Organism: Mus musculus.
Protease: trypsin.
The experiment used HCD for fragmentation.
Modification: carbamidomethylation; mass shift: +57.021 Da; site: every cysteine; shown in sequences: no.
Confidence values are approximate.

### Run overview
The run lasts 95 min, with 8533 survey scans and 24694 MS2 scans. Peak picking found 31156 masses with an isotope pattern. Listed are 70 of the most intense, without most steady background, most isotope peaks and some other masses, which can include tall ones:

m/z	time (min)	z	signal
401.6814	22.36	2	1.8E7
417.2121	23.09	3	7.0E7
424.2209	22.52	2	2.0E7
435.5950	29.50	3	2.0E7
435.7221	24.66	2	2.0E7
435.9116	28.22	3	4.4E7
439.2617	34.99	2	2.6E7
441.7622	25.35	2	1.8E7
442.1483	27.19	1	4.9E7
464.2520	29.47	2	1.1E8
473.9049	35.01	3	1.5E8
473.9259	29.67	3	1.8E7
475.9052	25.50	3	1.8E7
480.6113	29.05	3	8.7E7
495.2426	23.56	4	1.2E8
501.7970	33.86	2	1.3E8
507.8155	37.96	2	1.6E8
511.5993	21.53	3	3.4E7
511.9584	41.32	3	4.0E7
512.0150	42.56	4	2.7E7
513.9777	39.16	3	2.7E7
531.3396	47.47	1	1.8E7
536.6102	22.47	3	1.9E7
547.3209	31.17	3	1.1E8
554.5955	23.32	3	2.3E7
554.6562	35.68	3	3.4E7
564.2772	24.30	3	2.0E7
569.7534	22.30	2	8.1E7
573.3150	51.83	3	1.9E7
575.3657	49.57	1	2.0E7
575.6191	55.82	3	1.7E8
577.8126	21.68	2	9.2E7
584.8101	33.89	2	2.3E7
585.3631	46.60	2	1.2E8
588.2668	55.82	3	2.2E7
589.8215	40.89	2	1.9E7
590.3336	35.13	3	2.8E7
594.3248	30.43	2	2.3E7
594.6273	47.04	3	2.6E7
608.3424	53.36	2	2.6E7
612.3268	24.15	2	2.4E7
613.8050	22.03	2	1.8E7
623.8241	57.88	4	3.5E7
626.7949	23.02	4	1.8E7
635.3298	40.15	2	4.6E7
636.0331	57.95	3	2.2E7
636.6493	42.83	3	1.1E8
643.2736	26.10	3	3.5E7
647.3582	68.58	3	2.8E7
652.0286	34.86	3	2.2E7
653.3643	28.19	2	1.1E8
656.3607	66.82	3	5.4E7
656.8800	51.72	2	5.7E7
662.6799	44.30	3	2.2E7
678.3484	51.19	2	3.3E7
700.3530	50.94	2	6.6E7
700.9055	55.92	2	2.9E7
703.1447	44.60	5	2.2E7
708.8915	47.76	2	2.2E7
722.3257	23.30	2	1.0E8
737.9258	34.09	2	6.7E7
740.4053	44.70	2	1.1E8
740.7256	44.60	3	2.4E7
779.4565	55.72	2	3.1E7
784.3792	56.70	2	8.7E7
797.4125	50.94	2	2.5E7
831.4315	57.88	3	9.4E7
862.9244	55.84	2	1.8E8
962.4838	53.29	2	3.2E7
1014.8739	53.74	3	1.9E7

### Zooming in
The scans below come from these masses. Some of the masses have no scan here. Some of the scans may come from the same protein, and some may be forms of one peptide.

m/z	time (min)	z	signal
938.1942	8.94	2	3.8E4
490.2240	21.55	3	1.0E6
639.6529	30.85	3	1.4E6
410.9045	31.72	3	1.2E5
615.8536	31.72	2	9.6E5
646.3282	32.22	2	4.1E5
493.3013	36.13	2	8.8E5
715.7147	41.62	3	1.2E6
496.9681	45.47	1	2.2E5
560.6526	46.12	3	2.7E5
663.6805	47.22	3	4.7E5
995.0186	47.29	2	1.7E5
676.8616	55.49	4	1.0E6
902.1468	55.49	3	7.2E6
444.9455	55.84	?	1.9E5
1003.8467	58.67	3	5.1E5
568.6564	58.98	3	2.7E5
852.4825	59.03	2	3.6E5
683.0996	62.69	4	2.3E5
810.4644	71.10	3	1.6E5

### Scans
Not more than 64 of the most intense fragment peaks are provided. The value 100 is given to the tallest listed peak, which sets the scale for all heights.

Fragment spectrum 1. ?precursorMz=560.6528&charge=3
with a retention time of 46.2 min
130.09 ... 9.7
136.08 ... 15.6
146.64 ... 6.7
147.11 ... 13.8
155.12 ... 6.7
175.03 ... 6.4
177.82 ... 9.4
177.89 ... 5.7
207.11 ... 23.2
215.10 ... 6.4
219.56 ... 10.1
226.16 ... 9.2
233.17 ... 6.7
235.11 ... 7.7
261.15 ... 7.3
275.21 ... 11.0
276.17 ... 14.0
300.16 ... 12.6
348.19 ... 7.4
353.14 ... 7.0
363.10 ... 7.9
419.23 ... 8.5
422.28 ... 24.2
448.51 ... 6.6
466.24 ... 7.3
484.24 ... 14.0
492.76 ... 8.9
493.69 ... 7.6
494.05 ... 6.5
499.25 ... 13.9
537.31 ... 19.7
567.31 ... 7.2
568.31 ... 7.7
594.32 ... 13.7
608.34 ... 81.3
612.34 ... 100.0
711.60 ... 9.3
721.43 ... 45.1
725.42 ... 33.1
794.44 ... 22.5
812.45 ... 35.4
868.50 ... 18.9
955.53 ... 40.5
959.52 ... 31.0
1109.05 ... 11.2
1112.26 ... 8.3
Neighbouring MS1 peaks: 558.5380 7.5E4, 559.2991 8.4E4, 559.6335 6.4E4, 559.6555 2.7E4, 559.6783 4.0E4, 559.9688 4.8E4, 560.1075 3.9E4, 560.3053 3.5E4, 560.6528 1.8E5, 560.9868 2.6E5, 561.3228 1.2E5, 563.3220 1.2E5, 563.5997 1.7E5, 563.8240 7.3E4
Peaks accounted for:
147.11 → y1
275.21 → y2
422.28 → y3
537.31 → y4
608.34 → y5
721.43 → y6
868.50 → y7
955.53 → y8
226.16 → b2
499.25 → b5
612.34 → b6
725.42 → b7
812.45 → b8
959.52 → b9
130.09 → y1-NH3
594.32 → b6-H2O
794.44 → b8-H2O
207.11 → int SF-CO
235.11 → int SF
276.17 → int FK
300.16 → int IAD
348.19 → int ISF
419.23 → int SFIA
484.24 → int PDGTL
Rank 1: KPDGTLISFIADFKK (prob. 99%)

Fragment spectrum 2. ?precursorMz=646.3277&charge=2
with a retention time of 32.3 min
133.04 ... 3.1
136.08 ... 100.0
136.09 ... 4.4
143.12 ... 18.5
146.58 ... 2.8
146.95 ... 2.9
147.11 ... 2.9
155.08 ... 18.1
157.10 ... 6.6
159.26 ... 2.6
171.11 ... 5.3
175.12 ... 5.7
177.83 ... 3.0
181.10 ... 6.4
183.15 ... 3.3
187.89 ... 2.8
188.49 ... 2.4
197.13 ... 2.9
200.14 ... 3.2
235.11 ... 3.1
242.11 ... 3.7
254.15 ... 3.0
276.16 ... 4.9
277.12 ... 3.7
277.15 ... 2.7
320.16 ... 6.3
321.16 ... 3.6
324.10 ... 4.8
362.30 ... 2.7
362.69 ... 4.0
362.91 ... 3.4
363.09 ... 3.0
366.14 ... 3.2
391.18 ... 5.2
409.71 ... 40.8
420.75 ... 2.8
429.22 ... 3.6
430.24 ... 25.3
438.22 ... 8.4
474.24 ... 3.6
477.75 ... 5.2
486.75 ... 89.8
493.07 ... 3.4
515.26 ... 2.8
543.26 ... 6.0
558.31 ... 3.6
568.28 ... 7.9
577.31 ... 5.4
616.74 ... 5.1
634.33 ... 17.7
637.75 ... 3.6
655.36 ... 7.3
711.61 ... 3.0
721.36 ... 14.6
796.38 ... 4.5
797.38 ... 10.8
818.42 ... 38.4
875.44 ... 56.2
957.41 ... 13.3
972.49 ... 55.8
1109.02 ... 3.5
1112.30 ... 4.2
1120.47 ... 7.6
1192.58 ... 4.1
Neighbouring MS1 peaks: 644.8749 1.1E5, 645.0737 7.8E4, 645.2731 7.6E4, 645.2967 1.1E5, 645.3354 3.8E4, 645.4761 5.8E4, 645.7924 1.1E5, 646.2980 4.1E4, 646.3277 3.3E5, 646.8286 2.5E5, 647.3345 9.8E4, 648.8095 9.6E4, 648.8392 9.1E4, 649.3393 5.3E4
Peaks accounted for:
175.12 → y1
430.24 → y4
577.31 → y5
634.33 → y6
721.36 → y7
818.42 → y8
409.71 → y8²⁺
875.44 → y9
438.22 → y9²⁺
972.49 → y10
486.75 → y10²⁺
568.28 → y11²⁺
1192.58 → y12
157.10 → b2
320.16 → b3
474.24 → b5
429.22 → y9-H2O²⁺
477.75 → y10-H2O²⁺
155.08 → int PG
242.11 → int GPS
543.26 → int PGPSGF
136.08 → immonium Y
Rank 1: VGYPGPSGFPGTR (prob. 99%)

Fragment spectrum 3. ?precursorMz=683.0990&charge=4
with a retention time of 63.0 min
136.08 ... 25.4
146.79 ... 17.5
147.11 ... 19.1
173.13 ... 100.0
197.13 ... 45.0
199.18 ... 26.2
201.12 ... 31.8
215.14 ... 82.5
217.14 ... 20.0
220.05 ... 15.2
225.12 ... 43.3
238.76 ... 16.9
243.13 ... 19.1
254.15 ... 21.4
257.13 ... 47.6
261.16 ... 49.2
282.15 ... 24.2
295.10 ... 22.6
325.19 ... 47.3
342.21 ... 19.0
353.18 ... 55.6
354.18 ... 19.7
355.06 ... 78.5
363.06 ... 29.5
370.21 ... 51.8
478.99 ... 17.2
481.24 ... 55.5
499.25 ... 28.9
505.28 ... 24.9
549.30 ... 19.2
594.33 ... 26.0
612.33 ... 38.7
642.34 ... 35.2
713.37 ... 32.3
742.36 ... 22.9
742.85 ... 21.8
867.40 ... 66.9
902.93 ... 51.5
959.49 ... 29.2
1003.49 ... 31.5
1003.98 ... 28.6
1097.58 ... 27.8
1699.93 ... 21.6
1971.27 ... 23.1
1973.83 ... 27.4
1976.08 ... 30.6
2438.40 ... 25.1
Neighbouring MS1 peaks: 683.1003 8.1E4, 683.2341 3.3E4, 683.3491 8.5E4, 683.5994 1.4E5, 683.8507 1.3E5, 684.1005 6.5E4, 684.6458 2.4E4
Peaks accounted for:
147.11 → y1
261.16 → y2
505.28 → y4
642.34 → y5
713.37 → y6
959.49 → y8
742.36 → y12²⁺
867.40 → y14²⁺
902.93 → y15²⁺
243.13 → b2
499.25 → b5
612.33 → b6
225.12 → b2-H2O
282.15 → b3-H2O
353.18 → b4-H2O
481.24 → b5-H2O
594.33 → b6-H2O
215.14 → a2
173.13 → int LS-CO
201.12 → int LS
257.13 → int GAQ
370.21 → int LGAQ
136.08 → immonium Y
Rank 1: ELGAQLLSLASYEEEHFVAHMLNK (prob. 99%)

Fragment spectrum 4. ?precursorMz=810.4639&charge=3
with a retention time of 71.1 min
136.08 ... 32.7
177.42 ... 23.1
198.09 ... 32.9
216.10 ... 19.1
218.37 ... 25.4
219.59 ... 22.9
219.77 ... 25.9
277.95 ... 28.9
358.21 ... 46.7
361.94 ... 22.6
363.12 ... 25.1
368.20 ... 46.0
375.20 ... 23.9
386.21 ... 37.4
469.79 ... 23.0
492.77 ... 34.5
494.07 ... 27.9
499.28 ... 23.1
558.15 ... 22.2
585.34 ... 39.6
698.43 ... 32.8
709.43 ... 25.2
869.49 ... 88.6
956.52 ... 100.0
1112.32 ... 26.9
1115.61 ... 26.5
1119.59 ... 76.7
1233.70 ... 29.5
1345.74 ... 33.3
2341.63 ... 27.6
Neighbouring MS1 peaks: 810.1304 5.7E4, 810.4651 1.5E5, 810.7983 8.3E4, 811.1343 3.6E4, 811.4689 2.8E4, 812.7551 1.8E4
Peaks accounted for: no ion series assigned
Rank 1: not identified

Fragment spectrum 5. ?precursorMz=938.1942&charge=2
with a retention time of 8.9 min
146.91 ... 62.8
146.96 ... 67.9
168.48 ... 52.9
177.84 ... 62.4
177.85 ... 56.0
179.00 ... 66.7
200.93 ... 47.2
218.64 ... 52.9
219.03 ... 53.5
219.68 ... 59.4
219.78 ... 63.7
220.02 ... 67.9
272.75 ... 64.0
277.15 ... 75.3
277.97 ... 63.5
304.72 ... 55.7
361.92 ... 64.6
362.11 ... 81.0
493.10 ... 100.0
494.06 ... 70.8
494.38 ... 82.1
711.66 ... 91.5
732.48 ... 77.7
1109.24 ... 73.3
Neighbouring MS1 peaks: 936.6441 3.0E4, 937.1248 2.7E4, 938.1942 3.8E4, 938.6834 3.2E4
Peaks accounted for: no ion series assigned
Rank 1: none found

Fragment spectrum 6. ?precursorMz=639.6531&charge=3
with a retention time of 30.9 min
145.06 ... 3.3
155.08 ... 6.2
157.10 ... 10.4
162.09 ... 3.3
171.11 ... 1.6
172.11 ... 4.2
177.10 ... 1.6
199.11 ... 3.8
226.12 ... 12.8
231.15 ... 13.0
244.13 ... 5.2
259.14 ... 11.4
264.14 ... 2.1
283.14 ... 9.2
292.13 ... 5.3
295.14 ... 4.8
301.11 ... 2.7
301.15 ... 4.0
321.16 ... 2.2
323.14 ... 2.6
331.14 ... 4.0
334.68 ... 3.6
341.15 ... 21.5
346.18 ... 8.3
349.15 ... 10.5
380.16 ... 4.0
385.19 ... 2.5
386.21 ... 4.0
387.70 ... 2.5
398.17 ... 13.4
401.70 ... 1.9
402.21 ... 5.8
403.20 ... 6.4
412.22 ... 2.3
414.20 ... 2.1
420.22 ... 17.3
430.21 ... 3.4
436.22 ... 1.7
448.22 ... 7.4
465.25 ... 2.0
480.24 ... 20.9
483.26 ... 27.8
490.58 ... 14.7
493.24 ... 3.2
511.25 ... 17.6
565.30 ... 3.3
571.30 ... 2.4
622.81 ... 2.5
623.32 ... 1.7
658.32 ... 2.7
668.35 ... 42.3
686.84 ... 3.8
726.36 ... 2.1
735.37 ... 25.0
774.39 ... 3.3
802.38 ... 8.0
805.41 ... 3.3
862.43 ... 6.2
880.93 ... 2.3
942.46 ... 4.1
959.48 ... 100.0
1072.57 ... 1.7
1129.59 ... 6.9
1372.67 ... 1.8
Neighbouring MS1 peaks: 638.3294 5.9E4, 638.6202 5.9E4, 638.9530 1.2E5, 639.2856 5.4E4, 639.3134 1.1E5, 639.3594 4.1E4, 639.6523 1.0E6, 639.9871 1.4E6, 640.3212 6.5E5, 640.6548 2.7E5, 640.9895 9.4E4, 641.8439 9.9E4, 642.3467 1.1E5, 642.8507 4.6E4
Peaks accounted for:
571.30 → y6
668.35 → y7
334.68 → y7²⁺
805.41 → y8
403.20 → y8²⁺
862.43 → y9
959.48 → y10
480.24 → y10²⁺
1072.57 → y11
1129.59 → y12
565.30 → y12²⁺
622.81 → y13²⁺
1372.67 → y15
686.84 → y15²⁺
735.37 → y16²⁺
880.93 → y19²⁺
157.10 → b2
244.13 → b3
301.15 → b4
448.22 → b5
942.46 → y10-NH3
726.36 → y16-H2O²⁺
226.12 → b3-H2O
283.14 → b4-H2O
430.21 → b5-H2O
420.22 → a5
145.06 → int SG
155.08 → int PG
171.11 → int GI
292.13 → int SGF
301.11 → int GADG
341.15 → int PGAD
398.17 → int PGADG
511.25 → int PGADGI
Rank 1: GVSGFPGADGIPGHPGQGGPR (prob. 99%)

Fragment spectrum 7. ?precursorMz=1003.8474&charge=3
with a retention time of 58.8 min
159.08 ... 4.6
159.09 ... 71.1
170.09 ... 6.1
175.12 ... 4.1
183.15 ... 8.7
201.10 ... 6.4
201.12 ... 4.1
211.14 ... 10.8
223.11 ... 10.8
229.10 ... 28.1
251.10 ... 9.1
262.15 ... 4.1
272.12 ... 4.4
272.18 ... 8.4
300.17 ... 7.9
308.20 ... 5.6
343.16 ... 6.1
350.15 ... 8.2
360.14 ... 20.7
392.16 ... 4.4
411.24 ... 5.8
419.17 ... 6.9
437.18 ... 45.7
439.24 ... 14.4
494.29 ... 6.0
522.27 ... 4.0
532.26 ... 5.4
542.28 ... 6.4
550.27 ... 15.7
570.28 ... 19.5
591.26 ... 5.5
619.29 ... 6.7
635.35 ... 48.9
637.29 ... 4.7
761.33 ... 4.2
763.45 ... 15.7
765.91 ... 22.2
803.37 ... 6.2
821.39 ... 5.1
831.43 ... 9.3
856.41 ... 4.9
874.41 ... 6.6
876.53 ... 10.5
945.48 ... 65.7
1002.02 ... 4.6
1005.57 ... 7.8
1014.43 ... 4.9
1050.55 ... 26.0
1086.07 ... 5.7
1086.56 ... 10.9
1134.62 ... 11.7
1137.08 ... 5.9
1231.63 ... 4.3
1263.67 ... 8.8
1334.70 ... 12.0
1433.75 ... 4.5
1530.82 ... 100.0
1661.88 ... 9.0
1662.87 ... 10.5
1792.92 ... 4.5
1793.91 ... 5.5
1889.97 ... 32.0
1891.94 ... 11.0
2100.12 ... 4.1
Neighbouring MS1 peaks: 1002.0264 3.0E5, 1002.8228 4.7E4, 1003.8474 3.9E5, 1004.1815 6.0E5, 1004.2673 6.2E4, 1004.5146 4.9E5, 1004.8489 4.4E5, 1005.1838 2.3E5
Peaks accounted for:
175.12 → y1
262.15 → y2
635.35 → y5
763.45 → y6
876.53 → y7
1005.57 → y8
1134.62 → y9
1263.67 → y10
1334.70 → y11
1433.75 → y12
1530.82 → y13
765.91 → y13²⁺
1661.88 → y14
831.43 → y14²⁺
1792.92 → y15
1889.97 → y16
945.48 → y16²⁺
1002.02 → y17²⁺
2100.12 → y18
1050.55 → y18²⁺
1086.07 → y19²⁺
251.10 → b2
437.18 → b3
550.27 → b4
637.29 → b5
494.29 → y8-H2O²⁺
419.17 → b3-H2O
532.26 → b4-H2O
619.29 → b5-H2O
821.39 → b7-H2O
223.11 → a2
522.27 → a4
183.15 → int PL-CO
201.10 → int PM-CO
201.12 → int LS
211.14 → int PL
229.10 → int PM
272.18 → int WL-CO
300.17 → int WL
308.20 → int PLP
350.15 → int YW
360.14 → int PMM
439.24 → int PLPM
570.28 → int PLPMM
159.09 → immonium W
Rank 1: SYWLSTTAPLPMMPVAEEEIKPYISR (prob. 99%)

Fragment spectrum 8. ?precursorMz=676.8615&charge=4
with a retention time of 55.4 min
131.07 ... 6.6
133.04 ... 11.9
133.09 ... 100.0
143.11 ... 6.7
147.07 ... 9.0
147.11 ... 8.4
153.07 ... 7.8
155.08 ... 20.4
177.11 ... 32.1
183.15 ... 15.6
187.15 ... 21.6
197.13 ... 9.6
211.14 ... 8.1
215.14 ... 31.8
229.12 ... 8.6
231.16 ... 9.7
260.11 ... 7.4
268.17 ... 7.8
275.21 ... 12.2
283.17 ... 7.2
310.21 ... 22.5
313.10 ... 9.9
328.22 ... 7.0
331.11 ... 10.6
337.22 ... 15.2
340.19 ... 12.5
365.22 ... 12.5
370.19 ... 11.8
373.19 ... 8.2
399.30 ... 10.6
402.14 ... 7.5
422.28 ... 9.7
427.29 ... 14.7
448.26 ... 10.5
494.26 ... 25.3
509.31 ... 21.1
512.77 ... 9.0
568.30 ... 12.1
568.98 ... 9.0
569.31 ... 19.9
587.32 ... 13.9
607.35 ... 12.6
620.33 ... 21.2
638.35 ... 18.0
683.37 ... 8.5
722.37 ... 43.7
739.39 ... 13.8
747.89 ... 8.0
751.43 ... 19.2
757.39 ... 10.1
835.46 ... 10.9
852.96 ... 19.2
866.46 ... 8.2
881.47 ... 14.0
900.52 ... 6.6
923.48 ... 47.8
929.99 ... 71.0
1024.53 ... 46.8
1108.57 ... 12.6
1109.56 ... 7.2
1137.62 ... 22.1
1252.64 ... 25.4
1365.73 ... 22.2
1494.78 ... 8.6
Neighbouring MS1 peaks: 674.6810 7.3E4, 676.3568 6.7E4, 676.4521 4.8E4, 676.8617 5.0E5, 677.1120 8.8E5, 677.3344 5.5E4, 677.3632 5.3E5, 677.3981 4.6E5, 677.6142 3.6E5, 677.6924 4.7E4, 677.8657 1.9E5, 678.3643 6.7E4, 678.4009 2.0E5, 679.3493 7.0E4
Peaks accounted for:
147.11 → y1
275.21 → y2
422.28 → y3
509.31 → y4
638.35 → y5
751.43 → y6
866.46 → y7
923.48 → y8
1024.53 → y9
512.77 → y9²⁺
1137.62 → y10
569.31 → y10²⁺
1252.64 → y11
1365.73 → y12
683.37 → y12²⁺
1494.78 → y13
747.89 → y13²⁺
852.96 → y15²⁺
568.98 → y15³⁺
881.47 → y16²⁺
929.99 → y17²⁺
620.33 → y17³⁺
215.14 → b2
328.22 → b3
427.29 → b4
587.32 → b5
739.39 → y13-NH3²⁺
197.13 → b2-H2O
310.21 → b3-H2O
757.39 → b7-H2O
187.15 → a2
399.30 → a4
155.08 → int PG
183.15 → int PL-CO
211.14 → int PL
229.12 → int LD
260.11 → int VC
268.17 → int GPL
340.19 → int PLE
365.22 → int PGPL
373.19 → int LVC
494.26 → int PGPLE
568.30 → int PLELD
607.35 → int PGPLEL
133.04 → immonium C(cam)
Rank 1: LTLVCSTAPGPLELDLTGDLESFKK (prob. 99%)

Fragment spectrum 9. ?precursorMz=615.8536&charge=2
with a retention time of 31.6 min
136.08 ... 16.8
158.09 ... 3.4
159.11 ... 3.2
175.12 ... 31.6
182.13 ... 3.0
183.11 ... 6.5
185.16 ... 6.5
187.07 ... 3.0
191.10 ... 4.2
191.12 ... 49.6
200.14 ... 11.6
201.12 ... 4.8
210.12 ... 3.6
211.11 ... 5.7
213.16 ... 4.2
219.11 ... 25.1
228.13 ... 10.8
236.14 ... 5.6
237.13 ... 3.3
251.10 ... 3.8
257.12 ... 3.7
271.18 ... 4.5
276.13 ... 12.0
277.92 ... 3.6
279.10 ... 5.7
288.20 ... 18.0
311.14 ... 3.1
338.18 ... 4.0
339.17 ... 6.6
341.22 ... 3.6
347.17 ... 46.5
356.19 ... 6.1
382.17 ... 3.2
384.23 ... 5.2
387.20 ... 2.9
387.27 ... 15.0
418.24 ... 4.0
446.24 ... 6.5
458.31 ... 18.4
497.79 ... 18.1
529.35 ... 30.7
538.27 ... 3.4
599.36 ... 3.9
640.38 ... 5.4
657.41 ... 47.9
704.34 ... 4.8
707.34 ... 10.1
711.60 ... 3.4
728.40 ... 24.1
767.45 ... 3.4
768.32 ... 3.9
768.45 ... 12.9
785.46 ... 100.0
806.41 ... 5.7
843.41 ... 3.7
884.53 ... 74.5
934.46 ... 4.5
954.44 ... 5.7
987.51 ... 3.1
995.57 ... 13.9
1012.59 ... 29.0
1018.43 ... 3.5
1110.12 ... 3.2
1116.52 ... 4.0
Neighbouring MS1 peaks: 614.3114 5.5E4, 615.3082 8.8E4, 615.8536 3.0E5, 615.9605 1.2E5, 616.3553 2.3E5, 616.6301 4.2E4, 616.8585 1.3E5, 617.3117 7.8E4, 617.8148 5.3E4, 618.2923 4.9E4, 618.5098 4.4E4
Peaks accounted for:
175.12 → y1
288.20 → y2
387.27 → y3
458.31 → y4
529.35 → y5
657.41 → y6
785.46 → y7
884.53 → y8
1012.59 → y9
219.11 → b2
347.17 → b3
446.24 → b4
158.09 → y1-NH3
271.18 → y2-NH3
640.38 → y6-NH3
995.57 → y9-NH3
191.12 → a2
418.24 → a4
185.16 → int VL-CO
200.14 → int QV-CO
213.16 → int VL
228.13 → int QV
257.12 → int QQ
276.13 → int FQ
356.19 → int QVQ
Rank 1: AFQVQQAAVLR (prob. 99%)

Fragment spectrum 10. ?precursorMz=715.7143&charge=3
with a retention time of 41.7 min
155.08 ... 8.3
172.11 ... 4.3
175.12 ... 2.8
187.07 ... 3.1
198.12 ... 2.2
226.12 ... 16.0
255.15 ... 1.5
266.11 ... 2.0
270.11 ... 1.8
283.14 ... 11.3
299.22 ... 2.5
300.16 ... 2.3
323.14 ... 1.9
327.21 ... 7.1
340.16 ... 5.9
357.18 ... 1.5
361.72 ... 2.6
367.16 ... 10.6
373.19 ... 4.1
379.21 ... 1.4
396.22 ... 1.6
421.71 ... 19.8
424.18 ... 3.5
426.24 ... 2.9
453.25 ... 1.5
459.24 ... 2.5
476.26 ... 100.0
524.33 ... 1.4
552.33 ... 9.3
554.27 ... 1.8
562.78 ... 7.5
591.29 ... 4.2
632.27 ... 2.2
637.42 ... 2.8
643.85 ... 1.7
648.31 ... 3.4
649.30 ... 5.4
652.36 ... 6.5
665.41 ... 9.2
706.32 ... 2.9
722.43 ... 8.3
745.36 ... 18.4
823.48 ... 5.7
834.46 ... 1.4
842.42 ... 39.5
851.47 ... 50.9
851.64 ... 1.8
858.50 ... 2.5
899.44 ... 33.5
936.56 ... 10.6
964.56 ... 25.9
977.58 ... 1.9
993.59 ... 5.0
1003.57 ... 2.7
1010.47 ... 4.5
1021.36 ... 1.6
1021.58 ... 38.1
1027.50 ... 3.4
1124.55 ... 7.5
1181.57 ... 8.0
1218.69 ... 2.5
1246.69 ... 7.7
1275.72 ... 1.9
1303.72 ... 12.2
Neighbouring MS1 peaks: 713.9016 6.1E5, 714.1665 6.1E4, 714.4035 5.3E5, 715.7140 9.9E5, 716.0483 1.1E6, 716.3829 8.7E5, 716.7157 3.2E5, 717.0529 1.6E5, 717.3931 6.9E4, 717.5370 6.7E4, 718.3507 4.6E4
Peaks accounted for:
175.12 → y1
379.21 → y3
476.26 → y4
591.29 → y5
648.31 → y6
745.36 → y7
373.19 → y7²⁺
842.42 → y8
421.71 → y8²⁺
899.44 → y9
1027.50 → y10
1124.55 → y11
562.78 → y11²⁺
1181.57 → y12
327.21 → b3
552.33 → b6
665.41 → b7
722.43 → b8
361.72 → b8²⁺
851.47 → b9
426.24 → b9²⁺
964.56 → b10
1021.58 → b11
1246.69 → b13
1303.72 → b14
652.36 → b14²⁺
459.24 → y4-NH3
1010.47 → y10-NH3
554.27 → y11-NH3²⁺
834.46 → b9-NH3
1003.57 → b11-H2O
643.85 → b14-NH3²⁺
299.22 → a3
524.33 → a6
637.42 → a7
823.48 → a9
936.56 → a10
993.59 → a11
1275.72 → a14
155.08 → int PG
187.07 → int GE
198.12 → int PQ-CO
226.12 → int PQ
270.11 → int PGD
283.14 → int GPQ
300.16 → int LGE
340.16 → int GPQG
357.18 → int GEIG
367.16 → int PPGD
396.22 → int IGPQ
424.18 → int PGDPG
Rank 1: RGLPGALGEIGPQGPPGDPGFR (prob. 99%)

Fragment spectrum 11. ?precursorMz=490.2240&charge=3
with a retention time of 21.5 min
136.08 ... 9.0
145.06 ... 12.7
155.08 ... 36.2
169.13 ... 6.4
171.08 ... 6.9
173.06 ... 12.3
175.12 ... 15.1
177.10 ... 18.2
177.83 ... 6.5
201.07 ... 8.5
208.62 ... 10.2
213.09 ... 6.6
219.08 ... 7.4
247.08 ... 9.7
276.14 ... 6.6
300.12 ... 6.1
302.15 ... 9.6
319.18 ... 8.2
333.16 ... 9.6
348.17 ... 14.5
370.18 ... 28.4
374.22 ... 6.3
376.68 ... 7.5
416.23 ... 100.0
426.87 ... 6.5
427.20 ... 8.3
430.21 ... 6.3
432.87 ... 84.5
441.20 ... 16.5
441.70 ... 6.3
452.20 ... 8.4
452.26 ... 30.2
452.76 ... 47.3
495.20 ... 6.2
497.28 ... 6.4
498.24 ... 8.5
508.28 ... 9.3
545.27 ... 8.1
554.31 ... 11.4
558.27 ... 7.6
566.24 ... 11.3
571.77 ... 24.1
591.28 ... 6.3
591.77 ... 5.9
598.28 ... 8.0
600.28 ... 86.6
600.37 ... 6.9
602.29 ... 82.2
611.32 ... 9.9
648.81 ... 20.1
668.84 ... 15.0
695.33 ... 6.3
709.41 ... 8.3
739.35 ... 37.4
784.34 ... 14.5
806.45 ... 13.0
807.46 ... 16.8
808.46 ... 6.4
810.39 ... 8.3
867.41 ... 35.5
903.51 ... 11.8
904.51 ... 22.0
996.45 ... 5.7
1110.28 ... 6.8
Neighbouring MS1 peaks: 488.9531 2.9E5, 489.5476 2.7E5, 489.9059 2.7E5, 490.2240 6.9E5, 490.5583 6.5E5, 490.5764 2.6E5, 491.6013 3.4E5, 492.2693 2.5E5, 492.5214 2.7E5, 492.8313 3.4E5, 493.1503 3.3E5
Peaks accounted for:
175.12 → y1
319.18 → y3
416.23 → y4
208.62 → y4²⁺
545.27 → y5
602.29 → y6
739.35 → y7
370.18 → y7²⁺
810.39 → y8
867.41 → y9
498.24 → y10²⁺
571.77 → y11²⁺
600.28 → y12²⁺
648.81 → y13²⁺
432.87 → y13³⁺
173.06 → b2
302.15 → y3-NH3
591.28 → y12-H2O²⁺
591.77 → y12-NH3²⁺
145.06 → a2
155.08 → int PG
213.09 → int DP
276.14 → int FQ
333.16 → int GFQ
430.21 → int PGFQ
558.27 → int PGFQGA
Rank 1: GDPGFQGAHGEPGSR (prob. 99%)

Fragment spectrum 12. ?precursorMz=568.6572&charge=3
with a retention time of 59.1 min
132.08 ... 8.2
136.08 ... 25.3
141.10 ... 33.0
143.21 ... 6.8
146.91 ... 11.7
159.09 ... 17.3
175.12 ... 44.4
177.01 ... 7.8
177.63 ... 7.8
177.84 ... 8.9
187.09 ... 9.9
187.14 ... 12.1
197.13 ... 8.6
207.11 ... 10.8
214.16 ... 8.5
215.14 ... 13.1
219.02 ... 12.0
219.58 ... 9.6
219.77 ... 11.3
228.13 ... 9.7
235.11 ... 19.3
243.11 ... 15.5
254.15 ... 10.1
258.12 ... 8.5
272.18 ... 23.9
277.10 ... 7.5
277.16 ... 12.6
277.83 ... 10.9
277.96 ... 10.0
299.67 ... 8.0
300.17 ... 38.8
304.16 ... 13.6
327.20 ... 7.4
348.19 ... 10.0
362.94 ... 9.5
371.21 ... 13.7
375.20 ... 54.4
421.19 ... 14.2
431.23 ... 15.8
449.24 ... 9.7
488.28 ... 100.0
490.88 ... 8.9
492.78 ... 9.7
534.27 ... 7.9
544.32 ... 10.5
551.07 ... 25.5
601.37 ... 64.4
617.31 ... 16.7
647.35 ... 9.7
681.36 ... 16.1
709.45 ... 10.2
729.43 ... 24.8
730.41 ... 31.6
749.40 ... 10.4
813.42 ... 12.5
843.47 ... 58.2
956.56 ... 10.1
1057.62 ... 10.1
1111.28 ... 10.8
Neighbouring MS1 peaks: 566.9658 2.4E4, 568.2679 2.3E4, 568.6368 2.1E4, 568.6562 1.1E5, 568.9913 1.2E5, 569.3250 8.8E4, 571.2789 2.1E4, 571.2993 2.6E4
Peaks accounted for:
175.12 → y1
304.16 → y2
375.20 → y3
488.28 → y4
601.37 → y5
729.43 → y6
843.47 → y7
956.56 → y8
1057.62 → y9
300.17 → b2
371.21 → b3
534.27 → b4
647.35 → b5
272.18 → a2
187.14 → int LT-CO
197.13 → int LT-H2O
207.11 → int AY-CO
215.14 → int LT
228.13 → int IN
235.11 → int AY
243.11 → int NQ
258.12 → int WA
348.19 → int AYL
421.19 → int WAY
449.24 → int AYLT
136.08 → immonium Y
159.09 → immonium W
Rank 1: LWAYLTINQLLAER (prob. 99%)

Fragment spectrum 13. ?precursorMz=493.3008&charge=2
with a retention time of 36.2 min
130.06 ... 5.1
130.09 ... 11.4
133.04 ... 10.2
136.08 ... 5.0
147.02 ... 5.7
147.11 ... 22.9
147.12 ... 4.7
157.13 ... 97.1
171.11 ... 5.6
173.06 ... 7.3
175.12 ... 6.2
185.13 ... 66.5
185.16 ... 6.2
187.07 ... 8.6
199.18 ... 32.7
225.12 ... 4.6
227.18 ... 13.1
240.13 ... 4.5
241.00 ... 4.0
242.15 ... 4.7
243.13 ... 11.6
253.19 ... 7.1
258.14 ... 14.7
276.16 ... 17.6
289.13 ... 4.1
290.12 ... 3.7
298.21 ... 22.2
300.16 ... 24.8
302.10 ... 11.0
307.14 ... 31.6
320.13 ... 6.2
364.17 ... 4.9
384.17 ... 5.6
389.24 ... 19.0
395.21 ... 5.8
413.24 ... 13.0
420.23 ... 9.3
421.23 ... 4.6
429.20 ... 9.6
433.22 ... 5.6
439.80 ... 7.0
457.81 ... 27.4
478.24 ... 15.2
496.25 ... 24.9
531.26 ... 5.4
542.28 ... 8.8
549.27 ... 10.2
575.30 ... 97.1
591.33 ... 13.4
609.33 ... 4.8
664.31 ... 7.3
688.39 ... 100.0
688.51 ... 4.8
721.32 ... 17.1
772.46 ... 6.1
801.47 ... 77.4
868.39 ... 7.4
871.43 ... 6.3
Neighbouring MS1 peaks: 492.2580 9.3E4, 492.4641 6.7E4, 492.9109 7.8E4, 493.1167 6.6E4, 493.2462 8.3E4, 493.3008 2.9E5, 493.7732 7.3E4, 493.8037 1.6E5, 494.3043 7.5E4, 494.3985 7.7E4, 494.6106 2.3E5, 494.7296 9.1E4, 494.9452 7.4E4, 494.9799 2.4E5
Peaks accounted for:
147.11 → y1
276.16 → y2
389.24 → y3
575.30 → y5
688.39 → y6
801.47 → y7
185.13 → b2
298.21 → b3
130.09 → y1-NH3
258.14 → y2-H2O
157.13 → a2
171.11 → int LG
187.07 → int GE
199.18 → int LI-CO
225.12 → int EL-H2O
227.18 → int LI
243.13 → int EL
300.16 → int LGE
413.24 → int ILGE
429.20 → int GELE
Rank 1: ALILGELEK (prob. 99%)

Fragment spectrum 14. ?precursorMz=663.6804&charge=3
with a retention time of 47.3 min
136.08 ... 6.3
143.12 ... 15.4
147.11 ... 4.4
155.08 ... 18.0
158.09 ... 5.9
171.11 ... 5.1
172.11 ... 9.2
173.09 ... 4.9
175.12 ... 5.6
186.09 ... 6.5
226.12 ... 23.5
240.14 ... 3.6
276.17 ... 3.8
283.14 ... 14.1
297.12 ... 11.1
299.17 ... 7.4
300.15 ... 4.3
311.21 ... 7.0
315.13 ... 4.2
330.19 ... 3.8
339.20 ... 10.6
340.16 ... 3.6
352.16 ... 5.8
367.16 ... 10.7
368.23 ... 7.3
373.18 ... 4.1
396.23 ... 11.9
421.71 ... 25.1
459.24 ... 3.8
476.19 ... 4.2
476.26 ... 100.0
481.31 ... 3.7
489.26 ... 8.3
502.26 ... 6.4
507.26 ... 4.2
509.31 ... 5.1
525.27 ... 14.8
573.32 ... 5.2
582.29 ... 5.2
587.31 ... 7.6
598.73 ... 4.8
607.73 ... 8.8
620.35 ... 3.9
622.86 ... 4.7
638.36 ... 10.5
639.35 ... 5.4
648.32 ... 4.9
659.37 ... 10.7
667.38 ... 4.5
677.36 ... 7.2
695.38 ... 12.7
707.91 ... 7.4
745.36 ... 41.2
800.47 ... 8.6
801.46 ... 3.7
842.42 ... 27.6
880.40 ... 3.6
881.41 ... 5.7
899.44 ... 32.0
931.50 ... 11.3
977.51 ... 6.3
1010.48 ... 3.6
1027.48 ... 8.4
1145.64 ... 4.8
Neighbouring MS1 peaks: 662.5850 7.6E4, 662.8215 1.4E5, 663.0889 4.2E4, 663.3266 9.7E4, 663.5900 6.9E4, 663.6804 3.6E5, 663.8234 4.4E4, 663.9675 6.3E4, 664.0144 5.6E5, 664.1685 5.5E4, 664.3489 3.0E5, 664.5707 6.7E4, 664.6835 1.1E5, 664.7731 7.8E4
Relative to scan 10, this peptide measures about 156.10 Da lighter. Shared peaks include that scan's y1, y4, y7, y7²⁺, y8, y8²⁺ and y9. Moved by the same mass: scan 10's b3 to 171.11 (b2 here), b6 to 396.23 (b5 here), b7 to 509.31 (b6 here), b9 to 695.38 (b8 here).
Peaks accounted for:
175.12 → y1
476.26 → y4
745.36 → y7
373.18 → y7²⁺
842.42 → y8
421.71 → y8²⁺
899.44 → y9
171.11 → b2
396.23 → b5
509.31 → b6
695.38 → b8
158.09 → y1-NH3
459.24 → y4-NH3
1010.48 → y10-NH3
677.36 → b8-H2O
143.12 → a2
368.23 → a5
481.31 → a6
667.38 → a8
155.08 → int PG
186.09 → int QG
226.12 → int PQ
283.14 → int GPQ
299.17 → int GALG
300.15 → int LGE
339.20 → int LPGA
340.16 → int GPQG
367.16 → int PPGD
525.27 → int PGALGE
Rank 1: GLPGALGEIGPQGPPGDPGFR (prob. 99%)

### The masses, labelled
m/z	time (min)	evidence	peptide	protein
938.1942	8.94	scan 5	unlabelled	-
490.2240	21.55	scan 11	GDPGFQGAHGEPGSR	Col4a2
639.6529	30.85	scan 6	GVSGFPGADGIPGHPGQGGPR	Col4a2
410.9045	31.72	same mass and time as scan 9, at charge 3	AFQVQQAAVLR	Bmp1
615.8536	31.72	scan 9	AFQVQQAAVLR	Bmp1
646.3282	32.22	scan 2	VGYPGPSGFPGTR	Col4a2
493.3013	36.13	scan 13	ALILGELEK	Oaf
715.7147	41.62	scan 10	RGLPGALGEIGPQGPPGDPGFR	Col4a2
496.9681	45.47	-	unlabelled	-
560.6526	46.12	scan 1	KPDGTLISFIADFKK	Oaf
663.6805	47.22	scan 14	GLPGALGEIGPQGPPGDPGFR	Col4a2
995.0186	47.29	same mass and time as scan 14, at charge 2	GLPGALGEIGPQGPPGDPGFR	Col4a2
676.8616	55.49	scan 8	LTLVCSTAPGPLELDLTGDLESFKK	Arhgdia
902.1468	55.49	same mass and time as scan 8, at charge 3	LTLVCSTAPGPLELDLTGDLESFKK	Arhgdia
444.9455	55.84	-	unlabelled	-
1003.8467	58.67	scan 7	SYWLSTTAPLPMMPVAEEEIKPYISR	Col4a2
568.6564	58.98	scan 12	LWAYLTINQLLAER	Itih2
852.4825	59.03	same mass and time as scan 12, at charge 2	LWAYLTINQLLAER	Itih2
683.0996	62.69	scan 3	ELGAQLLSLASYEEEHFVAHMLNK	Mrc2
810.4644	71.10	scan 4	unlabelled	-

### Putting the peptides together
- Scans 1 and 13: 2 peptides of Out at first protein homolog (Oaf, Q8QZR4). These scans cover residues 75-89 and 96-104 of its 282 residues.
- Scans 2, 6, 7, 10, 11 and 14: 6 peptides of Collagen alpha-2(IV) chain (Col4a2, P08122). These scans cover residues 109-129, 361-375, 457-469, 1405-1426 and 1559-1584 of its 1707 residues.